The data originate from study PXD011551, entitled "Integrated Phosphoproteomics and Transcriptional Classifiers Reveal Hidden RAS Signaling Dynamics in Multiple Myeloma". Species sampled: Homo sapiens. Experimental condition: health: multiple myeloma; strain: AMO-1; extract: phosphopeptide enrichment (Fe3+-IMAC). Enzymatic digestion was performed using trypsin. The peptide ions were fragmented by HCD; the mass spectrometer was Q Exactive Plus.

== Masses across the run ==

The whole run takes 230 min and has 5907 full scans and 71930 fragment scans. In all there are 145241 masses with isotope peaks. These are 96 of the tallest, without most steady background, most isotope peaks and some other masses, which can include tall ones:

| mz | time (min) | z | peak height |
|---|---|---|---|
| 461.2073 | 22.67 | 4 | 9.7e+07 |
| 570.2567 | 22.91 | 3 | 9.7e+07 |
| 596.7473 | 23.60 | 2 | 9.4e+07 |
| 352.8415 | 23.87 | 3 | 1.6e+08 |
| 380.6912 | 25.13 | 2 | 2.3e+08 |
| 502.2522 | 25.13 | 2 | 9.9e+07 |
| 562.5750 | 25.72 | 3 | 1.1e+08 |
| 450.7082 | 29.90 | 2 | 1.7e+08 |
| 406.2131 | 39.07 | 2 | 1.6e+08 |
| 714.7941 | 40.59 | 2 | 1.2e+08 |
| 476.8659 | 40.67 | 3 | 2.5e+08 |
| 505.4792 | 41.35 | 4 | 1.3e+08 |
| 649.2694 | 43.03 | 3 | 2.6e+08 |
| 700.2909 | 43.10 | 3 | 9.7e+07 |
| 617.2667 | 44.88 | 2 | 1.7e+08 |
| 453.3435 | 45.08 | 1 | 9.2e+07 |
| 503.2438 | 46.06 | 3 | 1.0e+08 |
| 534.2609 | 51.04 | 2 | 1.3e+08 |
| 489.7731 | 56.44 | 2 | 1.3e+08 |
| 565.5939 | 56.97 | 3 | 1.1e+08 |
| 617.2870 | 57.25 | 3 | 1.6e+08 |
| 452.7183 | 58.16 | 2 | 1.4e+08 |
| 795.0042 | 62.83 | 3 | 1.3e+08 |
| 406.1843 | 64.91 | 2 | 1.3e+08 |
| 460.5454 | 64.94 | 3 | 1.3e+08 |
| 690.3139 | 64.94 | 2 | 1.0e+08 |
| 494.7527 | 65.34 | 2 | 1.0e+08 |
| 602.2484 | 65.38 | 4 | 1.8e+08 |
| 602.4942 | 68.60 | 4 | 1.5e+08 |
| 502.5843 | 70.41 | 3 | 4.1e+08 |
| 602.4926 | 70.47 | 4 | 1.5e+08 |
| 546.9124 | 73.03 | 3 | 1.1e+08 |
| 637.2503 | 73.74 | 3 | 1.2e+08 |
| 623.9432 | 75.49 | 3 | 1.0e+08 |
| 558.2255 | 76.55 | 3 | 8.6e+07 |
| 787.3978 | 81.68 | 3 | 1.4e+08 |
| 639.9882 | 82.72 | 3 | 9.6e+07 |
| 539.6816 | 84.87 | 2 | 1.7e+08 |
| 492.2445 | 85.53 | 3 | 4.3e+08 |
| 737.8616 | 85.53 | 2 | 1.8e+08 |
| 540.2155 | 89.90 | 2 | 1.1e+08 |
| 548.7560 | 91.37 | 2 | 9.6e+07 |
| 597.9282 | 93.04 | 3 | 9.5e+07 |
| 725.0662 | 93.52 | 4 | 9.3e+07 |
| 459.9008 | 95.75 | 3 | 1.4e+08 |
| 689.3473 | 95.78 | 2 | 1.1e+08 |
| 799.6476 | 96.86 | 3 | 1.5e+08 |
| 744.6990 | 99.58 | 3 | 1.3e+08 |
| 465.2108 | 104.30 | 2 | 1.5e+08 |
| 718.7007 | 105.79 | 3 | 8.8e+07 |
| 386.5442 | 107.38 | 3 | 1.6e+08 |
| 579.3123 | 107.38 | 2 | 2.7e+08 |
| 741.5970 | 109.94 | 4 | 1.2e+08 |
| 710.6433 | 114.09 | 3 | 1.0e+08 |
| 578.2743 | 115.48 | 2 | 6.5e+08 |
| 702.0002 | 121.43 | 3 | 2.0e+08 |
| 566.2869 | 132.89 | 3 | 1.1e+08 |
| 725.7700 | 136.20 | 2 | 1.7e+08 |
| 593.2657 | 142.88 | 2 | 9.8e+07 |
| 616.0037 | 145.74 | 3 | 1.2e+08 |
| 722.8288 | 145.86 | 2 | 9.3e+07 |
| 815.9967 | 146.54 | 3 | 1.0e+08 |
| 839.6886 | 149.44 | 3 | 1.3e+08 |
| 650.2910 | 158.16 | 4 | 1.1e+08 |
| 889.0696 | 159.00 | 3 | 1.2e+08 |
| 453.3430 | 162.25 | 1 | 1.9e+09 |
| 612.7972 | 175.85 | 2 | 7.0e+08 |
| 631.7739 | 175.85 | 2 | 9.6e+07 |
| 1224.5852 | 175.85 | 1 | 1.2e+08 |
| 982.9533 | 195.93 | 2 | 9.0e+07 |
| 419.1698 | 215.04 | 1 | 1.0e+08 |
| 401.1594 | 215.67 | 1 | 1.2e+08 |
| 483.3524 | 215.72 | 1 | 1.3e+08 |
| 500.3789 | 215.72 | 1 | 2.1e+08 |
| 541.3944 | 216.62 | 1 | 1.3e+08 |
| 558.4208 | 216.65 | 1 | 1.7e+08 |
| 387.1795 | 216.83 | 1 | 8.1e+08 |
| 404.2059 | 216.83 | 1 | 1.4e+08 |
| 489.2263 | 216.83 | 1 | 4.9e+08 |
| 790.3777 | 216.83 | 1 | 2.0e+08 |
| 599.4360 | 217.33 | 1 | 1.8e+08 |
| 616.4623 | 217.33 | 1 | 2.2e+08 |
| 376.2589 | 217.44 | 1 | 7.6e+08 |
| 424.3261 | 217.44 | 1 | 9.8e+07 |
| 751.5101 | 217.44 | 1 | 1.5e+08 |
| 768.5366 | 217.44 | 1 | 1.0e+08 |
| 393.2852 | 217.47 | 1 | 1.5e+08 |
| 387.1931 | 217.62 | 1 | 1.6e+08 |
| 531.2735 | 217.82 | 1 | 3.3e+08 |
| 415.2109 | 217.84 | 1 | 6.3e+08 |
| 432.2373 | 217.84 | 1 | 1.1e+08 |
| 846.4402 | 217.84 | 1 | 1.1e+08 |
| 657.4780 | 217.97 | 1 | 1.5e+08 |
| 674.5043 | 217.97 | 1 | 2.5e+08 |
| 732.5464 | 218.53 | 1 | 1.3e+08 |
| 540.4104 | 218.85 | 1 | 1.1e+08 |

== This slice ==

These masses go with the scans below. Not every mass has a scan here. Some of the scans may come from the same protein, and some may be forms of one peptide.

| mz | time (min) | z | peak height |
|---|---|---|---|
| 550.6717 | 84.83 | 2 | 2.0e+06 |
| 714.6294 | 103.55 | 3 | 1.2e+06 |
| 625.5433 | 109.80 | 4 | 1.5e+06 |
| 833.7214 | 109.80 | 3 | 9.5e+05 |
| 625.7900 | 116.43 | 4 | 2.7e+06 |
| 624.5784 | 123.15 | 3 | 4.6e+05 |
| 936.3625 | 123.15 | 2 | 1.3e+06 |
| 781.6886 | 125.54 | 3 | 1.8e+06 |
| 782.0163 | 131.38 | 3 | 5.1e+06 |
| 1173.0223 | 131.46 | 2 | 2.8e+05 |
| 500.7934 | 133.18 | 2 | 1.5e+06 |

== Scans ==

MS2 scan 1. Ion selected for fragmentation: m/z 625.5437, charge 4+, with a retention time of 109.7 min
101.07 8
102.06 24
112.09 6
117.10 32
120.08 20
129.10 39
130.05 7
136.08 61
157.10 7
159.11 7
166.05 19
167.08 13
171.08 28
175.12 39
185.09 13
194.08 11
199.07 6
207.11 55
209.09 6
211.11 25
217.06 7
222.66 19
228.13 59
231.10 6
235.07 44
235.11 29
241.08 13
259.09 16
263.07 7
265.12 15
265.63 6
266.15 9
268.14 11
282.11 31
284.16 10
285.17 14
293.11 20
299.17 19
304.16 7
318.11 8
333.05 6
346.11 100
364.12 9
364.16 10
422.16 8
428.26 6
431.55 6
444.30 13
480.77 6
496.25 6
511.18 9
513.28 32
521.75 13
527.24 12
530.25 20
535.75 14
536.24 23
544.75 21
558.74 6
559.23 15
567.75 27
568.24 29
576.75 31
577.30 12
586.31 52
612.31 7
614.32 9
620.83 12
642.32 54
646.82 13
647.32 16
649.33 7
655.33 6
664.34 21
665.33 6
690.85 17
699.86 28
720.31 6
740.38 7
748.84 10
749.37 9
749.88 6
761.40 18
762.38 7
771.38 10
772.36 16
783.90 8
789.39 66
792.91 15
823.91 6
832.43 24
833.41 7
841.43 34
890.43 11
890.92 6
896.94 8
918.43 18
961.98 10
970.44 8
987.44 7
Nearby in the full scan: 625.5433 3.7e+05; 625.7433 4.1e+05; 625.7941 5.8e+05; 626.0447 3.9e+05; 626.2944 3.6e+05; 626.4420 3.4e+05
Fragment ions: 175.12 y1; 444.30 y3; 222.66 y3²⁺; 480.77 y8²⁺; 586.31 y10²⁺; 748.84 y13²⁺; 890.43 y16²⁺; 228.13 b2; 299.17 b3; 720.31 b6; 620.83 y11-H3PO4²⁺; 664.34 y12-H3PO4²⁺; 699.86 y13-H3PO4²⁺; 792.91 y15-H3PO4²⁺; 841.43 y16-H3PO4²⁺; 211.11 b2-NH3; 266.15 PSV-H2O internal; 284.16 PSV internal; 422.16 YEE internal; 101.07 immonium Q; 102.06 immonium E; 112.09 immonium R-NH3; 136.08 immonium Y
Best hit: VQAYEEPSVASS[Phospho]PNGKESDLRR - good, 95%
Protein: Ribonucleases P/MRP protein subunit POP1 (POP1, Q99575)

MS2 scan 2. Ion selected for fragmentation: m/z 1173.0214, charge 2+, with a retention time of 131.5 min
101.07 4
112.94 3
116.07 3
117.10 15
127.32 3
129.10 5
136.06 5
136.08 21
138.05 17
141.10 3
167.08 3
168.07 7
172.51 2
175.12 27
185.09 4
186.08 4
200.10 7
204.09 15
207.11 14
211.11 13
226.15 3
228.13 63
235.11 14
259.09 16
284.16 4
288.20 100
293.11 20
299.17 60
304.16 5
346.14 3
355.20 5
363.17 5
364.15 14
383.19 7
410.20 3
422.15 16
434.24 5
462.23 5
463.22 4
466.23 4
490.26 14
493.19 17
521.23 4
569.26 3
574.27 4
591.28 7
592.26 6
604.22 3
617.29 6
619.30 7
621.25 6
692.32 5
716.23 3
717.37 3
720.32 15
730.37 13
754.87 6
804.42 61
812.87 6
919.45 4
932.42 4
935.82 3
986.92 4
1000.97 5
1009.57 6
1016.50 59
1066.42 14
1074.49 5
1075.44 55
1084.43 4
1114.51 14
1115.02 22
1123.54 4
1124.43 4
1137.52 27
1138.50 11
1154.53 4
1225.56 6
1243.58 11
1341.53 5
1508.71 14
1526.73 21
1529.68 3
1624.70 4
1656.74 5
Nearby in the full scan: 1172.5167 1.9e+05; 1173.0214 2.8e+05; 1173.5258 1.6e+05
Fragment ions: 175.12 y1; 288.20 y2; 490.26 y4; 619.30 y5; 804.42 y7; 919.45 y8; 1016.50 y9; 1624.70 y15; 812.87 y15²⁺; 228.13 b2; 299.17 b3; 462.23 b4; 591.28 b5; 720.32 b6; 1074.49 b10; 730.37 y6-NH3; 1243.58 y12-H3PO4; 1526.73 y15-H3PO4; 211.11 b2-NH3; 434.24 a4; 692.32 a6; 1123.54 parent-H3PO4²⁺; 167.08 PS-H2O internal; 185.09 PS internal; 200.10 QA internal; 207.11 AY-CO internal; 235.11 AY internal; 259.09 EE internal; 284.16 PSV internal; 293.11 YE internal; 346.14 AYE-H2O internal; 355.20 PSVA internal; 363.17 QAY internal; 364.15 AYE internal; 422.15 YEE internal; 493.19 AYEE internal; 101.07 immonium Q; 136.08 immonium Y
Best hit: VQAYEEPSVAS[Phospho]SPN[Deamidated]GKESDLR isolated at M+1 - good, 85%
Protein: Ribonucleases P/MRP protein subunit POP1 (POP1, Q99575)

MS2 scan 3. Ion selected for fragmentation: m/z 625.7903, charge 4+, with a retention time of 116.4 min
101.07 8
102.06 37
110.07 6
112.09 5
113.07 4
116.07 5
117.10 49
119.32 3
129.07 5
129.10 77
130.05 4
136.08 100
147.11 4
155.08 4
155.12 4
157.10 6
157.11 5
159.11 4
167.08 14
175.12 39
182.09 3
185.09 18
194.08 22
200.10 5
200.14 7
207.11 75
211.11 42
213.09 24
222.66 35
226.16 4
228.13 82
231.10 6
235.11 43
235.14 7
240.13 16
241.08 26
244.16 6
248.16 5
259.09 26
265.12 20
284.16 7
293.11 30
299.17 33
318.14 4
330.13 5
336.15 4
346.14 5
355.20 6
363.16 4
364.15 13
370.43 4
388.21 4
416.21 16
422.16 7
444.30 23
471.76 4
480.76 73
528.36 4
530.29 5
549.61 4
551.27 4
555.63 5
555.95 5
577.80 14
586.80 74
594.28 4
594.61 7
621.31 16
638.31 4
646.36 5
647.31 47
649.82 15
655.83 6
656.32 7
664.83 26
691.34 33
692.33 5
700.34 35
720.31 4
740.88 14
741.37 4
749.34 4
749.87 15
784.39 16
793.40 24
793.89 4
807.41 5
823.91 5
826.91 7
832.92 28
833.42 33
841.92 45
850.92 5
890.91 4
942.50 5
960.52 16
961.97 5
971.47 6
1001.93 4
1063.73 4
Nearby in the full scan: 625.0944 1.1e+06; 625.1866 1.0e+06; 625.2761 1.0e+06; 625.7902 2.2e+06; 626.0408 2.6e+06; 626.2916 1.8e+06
Compared with scan 1, this peptide measures about 0.99 Da heavier. The peaks in common include scan 1's b2, b3, b6, y1, y3, y3²⁺ and y8²⁺. Shifted by that mass, divided by the ion's charge: scan 1's y10²⁺ to 586.80, y16²⁺ to 890.91.
Fragment ions: 175.12 y1; 444.30 y3; 222.66 y3²⁺; 646.36 y5; 388.21 y6²⁺; 960.52 y8; 480.76 y8²⁺; 586.80 y10²⁺; 890.91 y16²⁺; 594.28 y16³⁺; 228.13 b2; 299.17 b3; 720.31 b6; 157.11 y1-H2O; 942.50 y8-H2O; 471.76 y8-H2O²⁺; 577.80 y10-H2O²⁺; 621.31 y11-H2O²⁺; 664.83 y12-H2O²⁺; 700.34 y13-H2O²⁺; 793.40 y15-H3PO4²⁺; 841.92 y16-H3PO4²⁺; 211.11 b2-NH3; 200.14 a2; 692.33 a6; 157.10 SP-CO internal; 167.08 SP-H2O internal; 185.09 SP internal; 200.10 QA internal; 207.11 AY-CO internal; 213.09 PN[Deamidated] internal; 231.10 EE-CO internal; 235.11 AY internal; 241.08 EE-H2O internal; 259.09 EE internal; 265.12 YE-CO internal; 293.11 YE internal; 346.14 AYE-H2O internal; 363.16 QAY internal; 364.15 AYE internal; 422.16 YEE internal; 101.07 immonium Q; 102.06 immonium E; 112.09 immonium R-NH3; 136.08 immonium Y; 594.61 y16³⁺ 13C
Best hit: VQAYEEPS[Phospho]VASSPN[Deamidated]GKESDLRR - fair, 70%
Protein: Ribonucleases P/MRP protein subunit POP1 (POP1, Q99575), if the peptide is right

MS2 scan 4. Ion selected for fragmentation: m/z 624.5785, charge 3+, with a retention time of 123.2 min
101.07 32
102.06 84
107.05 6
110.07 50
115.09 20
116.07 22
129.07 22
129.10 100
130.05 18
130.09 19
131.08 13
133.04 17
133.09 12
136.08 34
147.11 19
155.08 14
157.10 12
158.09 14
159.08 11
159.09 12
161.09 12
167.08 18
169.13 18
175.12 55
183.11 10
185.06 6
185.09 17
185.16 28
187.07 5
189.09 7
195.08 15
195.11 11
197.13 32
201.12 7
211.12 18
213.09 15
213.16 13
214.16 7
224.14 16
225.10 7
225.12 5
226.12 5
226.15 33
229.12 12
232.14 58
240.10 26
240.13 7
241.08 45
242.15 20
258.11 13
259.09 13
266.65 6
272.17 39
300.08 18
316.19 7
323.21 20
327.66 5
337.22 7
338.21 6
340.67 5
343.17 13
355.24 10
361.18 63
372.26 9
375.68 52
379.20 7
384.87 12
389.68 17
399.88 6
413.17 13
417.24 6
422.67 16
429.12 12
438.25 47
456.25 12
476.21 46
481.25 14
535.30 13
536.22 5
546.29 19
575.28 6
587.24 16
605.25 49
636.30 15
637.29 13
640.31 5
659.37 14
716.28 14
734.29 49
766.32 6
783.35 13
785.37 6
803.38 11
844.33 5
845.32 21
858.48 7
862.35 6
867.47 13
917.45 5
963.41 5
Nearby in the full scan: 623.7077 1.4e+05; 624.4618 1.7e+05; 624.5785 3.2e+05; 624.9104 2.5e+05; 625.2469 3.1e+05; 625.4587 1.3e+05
Fragment ions: 175.12 y1; 232.14 y2; 361.18 y3; 476.21 y4; 605.25 y5; 734.29 y6; 862.35 y7; 242.15 b2; 355.24 b3; 158.09 y1-NH3; 343.17 y3-H2O; 587.24 y5-H2O; 716.28 y6-H2O; 844.33 y7-H2O; 845.32 y7-NH3; 422.67 y7-H2O²⁺; 224.14 b2-H2O; 225.12 b2-NH3; 337.22 b3-H2O; 338.21 b3-NH3; 783.35 b7-H3PO4; 101.07 a1; 214.16 a2; 102.06 immonium E
Best hit: QLLDS[Phospho]DEEQEEDEGR - firm, 99%
Protein: Protein timeless homolog (TIMELESS, Q9UNS1)

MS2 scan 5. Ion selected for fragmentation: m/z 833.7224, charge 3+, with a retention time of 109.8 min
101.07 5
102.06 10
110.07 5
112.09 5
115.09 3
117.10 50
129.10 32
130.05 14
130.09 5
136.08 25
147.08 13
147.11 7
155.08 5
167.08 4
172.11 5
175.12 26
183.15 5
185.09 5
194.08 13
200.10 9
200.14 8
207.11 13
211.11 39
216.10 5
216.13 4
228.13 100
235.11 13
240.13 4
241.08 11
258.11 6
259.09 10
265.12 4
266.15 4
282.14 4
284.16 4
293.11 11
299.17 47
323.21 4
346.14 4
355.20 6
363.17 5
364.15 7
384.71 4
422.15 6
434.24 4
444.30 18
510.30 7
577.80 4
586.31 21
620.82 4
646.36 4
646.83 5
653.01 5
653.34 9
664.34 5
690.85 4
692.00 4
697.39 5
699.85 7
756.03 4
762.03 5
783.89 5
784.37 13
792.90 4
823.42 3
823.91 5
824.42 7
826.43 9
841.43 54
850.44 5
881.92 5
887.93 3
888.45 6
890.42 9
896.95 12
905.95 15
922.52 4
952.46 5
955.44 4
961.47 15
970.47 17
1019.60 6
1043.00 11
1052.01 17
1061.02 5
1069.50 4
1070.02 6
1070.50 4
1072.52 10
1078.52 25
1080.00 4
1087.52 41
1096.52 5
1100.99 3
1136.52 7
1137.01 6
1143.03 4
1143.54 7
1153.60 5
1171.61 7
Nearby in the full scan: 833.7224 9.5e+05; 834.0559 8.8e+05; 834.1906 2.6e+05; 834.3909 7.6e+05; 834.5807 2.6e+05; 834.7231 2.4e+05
The same neutral mass as scan 1, in a different charge state and at about the same time. Recurring here: scan 1's b2, b3, y1, y3, y10²⁺ and y16²⁺.
Fragment ions: 175.12 y1; 444.30 y3; 646.36 y5; 1171.61 y10; 586.31 y10²⁺; 890.42 y16²⁺; 1100.99 y19²⁺; 1136.52 y20²⁺; 228.13 b2; 299.17 b3; 1153.60 y10-H2O; 577.80 y10-NH3²⁺; 620.82 y11-H3PO4²⁺; 664.34 y12-H3PO4²⁺; 699.85 y13-H3PO4²⁺; 792.90 y15-H3PO4²⁺; 841.43 y16-H3PO4²⁺; 881.92 y16-NH3²⁺; 905.95 y17-H3PO4²⁺; 970.47 y18-H3PO4²⁺; 1052.01 y19-H3PO4²⁺; 1087.52 y20-H3PO4²⁺; 211.11 b2-NH3; 282.14 b3-NH3; 200.14 a2; 167.08 PS-H2O internal; 172.11 QA-CO internal; 185.09 PS internal; 200.10 QA internal; 207.11 AY-CO internal; 235.11 AY internal; 241.08 EE-H2O internal; 259.09 EE internal; 265.12 YE-CO internal; 266.15 PSV-H2O internal; 284.16 PSV internal; 293.11 YE internal; 346.14 AYE-H2O internal; 355.20 PSVA internal; 363.17 QAY internal; 364.15 AYE internal; 422.15 YEE internal; 101.07 immonium Q; 102.06 immonium E; 112.09 immonium R-NH3; 136.08 immonium Y
Best hit: VQAYEEPSVASS[Phospho]PNGKESDLRR - good, 95%
Protein: Ribonucleases P/MRP protein subunit POP1 (POP1, Q99575)

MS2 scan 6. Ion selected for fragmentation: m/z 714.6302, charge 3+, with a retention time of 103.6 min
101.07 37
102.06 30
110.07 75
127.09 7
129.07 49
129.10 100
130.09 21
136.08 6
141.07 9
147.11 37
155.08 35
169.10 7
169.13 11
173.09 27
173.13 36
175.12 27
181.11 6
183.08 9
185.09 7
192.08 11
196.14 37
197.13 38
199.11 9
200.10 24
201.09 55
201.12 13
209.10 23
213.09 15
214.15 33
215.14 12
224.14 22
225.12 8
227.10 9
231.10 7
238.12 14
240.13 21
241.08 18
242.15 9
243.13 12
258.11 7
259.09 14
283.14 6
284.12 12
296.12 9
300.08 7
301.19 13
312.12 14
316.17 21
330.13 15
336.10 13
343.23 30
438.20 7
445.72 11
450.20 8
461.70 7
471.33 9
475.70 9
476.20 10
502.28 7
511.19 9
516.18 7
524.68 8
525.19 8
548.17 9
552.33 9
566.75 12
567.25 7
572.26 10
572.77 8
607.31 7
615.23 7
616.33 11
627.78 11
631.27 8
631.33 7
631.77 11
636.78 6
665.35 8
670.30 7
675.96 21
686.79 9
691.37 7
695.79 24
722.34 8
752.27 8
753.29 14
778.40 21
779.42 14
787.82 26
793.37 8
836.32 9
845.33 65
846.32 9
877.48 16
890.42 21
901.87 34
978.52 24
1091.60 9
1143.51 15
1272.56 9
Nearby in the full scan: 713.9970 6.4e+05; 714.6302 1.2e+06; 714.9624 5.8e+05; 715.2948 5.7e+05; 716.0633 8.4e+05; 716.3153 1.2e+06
Against scan 4, this peptide measures about 270.16 Da heavier. The peaks in common include that scan's b2 and y1. Moved by the same mass: that scan's y3 to 631.33 (y5 here).
Fragment ions: 175.12 y1; 502.28 y4; 631.33 y5; 316.17 y5²⁺; 438.20 y7²⁺; 566.75 y9²⁺; 631.27 y10²⁺; 695.79 y11²⁺; 753.29 y12²⁺; 242.15 b2; 243.13 y4-NH3²⁺; 686.79 y11-H2O²⁺; 787.82 y13-H3PO4²⁺; 845.33 y14-H3PO4²⁺; 901.87 y15-H3PO4²⁺; 224.14 b2-H2O; 225.12 b2-NH3; 101.07 a1; 214.15 a2; 102.06 immonium E; 631.77 y10²⁺ 13C
Best hit: QLLDS[Phospho]DEEQEEDEGRNR - good, 90%
Protein: Protein timeless homolog (TIMELESS, Q9UNS1)

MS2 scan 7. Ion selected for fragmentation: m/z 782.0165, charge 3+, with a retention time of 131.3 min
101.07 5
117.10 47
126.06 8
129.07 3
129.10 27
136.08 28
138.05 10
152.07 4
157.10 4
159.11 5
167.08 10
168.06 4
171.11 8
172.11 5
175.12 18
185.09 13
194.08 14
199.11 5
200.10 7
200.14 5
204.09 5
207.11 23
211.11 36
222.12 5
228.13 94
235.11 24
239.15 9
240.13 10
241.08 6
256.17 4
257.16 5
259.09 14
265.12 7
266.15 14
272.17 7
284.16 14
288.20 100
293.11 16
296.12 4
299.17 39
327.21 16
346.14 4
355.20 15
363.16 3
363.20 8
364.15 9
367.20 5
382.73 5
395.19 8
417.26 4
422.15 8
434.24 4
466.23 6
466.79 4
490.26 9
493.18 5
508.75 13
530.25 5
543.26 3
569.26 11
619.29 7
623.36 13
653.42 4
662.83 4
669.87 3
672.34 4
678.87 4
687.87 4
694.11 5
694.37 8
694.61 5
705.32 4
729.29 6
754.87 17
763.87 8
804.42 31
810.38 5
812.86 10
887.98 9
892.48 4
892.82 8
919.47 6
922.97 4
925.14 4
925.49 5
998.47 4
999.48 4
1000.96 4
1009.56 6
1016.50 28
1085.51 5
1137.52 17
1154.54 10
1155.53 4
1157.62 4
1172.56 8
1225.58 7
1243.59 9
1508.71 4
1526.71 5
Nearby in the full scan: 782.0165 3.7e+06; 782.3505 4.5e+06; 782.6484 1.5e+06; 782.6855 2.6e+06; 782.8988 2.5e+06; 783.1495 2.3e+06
Compared with scan 5, the neutral mass is about 155.12 Da lighter. Recurring here: that scan's b2, b3 and y1. Shifted by that mass, divided by the ion's charge: that scan's y10 to 1016.50 (y9 here), y10²⁺ to 508.75 (y9²⁺ here), y16²⁺ to 812.86 (y15²⁺ here).
Fragment ions: 175.12 y1; 288.20 y2; 490.26 y4; 804.42 y7; 1016.50 y9; 508.75 y9²⁺; 812.86 y15²⁺; 228.13 b2; 299.17 b3; 999.48 y9-NH3; 543.26 y10-H2O²⁺; 1172.56 y11-H2O; 1243.59 y12-H2O; 763.87 y15-H3PO4²⁺; 211.11 b2-NH3; 200.14 a2; 157.10 SP-CO internal; 167.08 SP-H2O internal; 171.11 VA internal; 172.11 QA-CO internal; 185.09 SP internal; 200.10 QA internal; 207.11 AY-CO internal; 235.11 AY internal; 241.08 EE-H2O internal; 259.09 EE internal; 265.12 YE-CO internal; 293.11 YE internal; 346.14 AYE-H2O internal; 363.16 QAY internal; 364.15 AYE internal; 422.15 YEE internal; 101.07 immonium Q; 136.08 immonium Y
Best hit: VQAYEEPS[Phospho]VASSPN[Deamidated]GKESDLR - fair, 80%
Protein: Ribonucleases P/MRP protein subunit POP1 (POP1, Q99575), if the peptide is right

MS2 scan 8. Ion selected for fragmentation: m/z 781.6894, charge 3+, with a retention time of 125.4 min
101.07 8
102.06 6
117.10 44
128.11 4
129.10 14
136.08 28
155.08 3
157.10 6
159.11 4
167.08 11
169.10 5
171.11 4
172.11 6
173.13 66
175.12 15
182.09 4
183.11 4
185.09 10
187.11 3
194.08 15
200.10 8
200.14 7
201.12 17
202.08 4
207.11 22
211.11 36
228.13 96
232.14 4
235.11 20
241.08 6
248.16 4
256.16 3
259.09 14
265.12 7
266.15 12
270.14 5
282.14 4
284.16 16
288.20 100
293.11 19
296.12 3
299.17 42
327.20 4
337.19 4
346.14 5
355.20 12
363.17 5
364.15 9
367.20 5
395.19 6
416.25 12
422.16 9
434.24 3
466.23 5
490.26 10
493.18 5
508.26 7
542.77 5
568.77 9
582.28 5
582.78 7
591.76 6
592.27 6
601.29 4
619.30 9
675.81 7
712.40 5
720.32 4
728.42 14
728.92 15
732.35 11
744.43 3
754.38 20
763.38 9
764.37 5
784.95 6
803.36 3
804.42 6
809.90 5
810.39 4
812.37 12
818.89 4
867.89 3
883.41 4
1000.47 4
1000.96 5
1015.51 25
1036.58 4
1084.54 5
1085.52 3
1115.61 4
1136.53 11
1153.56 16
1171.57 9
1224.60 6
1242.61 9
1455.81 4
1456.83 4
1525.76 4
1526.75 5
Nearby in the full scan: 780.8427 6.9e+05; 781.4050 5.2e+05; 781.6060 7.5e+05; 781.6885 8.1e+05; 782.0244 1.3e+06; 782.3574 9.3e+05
Relative to scan 5, the neutral mass is about 156.10 Da lighter. Recurring here: scan 5's b2, b3 and y1. Shifted by that mass, divided by the ion's charge: scan 5's y3 to 288.20 (y2 here), y5 to 490.26 (y4 here), y10 to 1015.51 (y9 here), y10²⁺ to 508.26 (y9²⁺ here), y16²⁺ to 812.37 (y15²⁺ here).
Fragment ions: 175.12 y1; 288.20 y2; 490.26 y4; 619.30 y5; 804.42 y7; 1015.51 y9; 508.26 y9²⁺; 591.76 y10²⁺; 812.37 y15²⁺; 228.13 b2; 299.17 b3; 720.32 b6; 1084.54 y10-H3PO4; 542.77 y10-H3PO4²⁺; 1171.57 y11-H3PO4; 1242.61 y12-H3PO4; 1525.76 y15-H3PO4; 763.38 y15-H3PO4²⁺; 803.36 y15-H2O²⁺; 867.89 y16-H2O²⁺; 211.11 b2-NH3; 282.14 b3-NH3; 200.14 a2; 157.10 PS-CO internal; 159.11 SV-CO internal; 167.08 PS-H2O internal; 169.10 SV-H2O internal; 171.11 VA internal; 172.11 QA-CO internal; 185.09 PS internal; 187.11 SV internal; 200.10 QA internal; 207.11 AY-CO internal; 235.11 AY internal; 241.08 EE-H2O internal; 259.09 EE internal; 265.12 YE-CO internal; 266.15 PSV-H2O internal; 284.16 PSV internal; 293.11 YE internal; 346.14 AYE-H2O internal; 355.20 PSVA internal; 363.17 QAY internal; 364.15 AYE internal; 422.16 YEE internal; 101.07 immonium Q; 102.06 immonium E; 136.08 immonium Y; 592.27 y10²⁺ 13C; 1526.75 y15-H3PO4 13C
Best hit: VQAYEEPSVASS[Phospho]PNGKESDLR - firm, 99%
Protein: Ribonucleases P/MRP protein subunit POP1 (POP1, Q99575)

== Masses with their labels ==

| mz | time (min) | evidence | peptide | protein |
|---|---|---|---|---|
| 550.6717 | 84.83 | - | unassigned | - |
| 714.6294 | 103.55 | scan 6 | QLLDS[Phospho]DEEQEEDEGRNR | TIMELESS |
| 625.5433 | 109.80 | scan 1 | VQAYEEPSVASS[Phospho]PNGKESDLRR | POP1 |
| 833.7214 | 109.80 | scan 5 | VQAYEEPSVASS[Phospho]PNGKESDLRR | POP1 |
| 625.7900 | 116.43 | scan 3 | VQAYEEPS[Phospho]VASSPN[Deamidated]GKESDLRR (uncertain) | POP1, if the peptide is right |
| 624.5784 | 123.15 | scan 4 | QLLDS[Phospho]DEEQEEDEGR | TIMELESS |
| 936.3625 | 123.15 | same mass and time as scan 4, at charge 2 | QLLDS[Phospho]DEEQEEDEGR | TIMELESS |
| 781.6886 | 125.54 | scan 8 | VQAYEEPSVASS[Phospho]PNGKESDLR | POP1 |
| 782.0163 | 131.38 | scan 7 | VQAYEEPS[Phospho]VASSPN[Deamidated]GKESDLR (uncertain) | POP1, if the peptide is right |
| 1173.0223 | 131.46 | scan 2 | VQAYEEPSVAS[Phospho]SPN[Deamidated]GKESDLR isolated at M+1 | POP1 |
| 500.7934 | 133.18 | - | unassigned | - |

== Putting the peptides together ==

- Scans 1, 2, 5 and 8: 2 peptides of Ribonucleases P/MRP protein subunit POP1 (POP1, Q99575). These scans cover residues 719-740 of its 1024 residues. Scans 3 and 7 may belong here too.
- Scans 4 and 6: 2 peptides of Protein timeless homolog (TIMELESS, Q9UNS1). These scans cover residues 1169-1185 of its 1208 residues.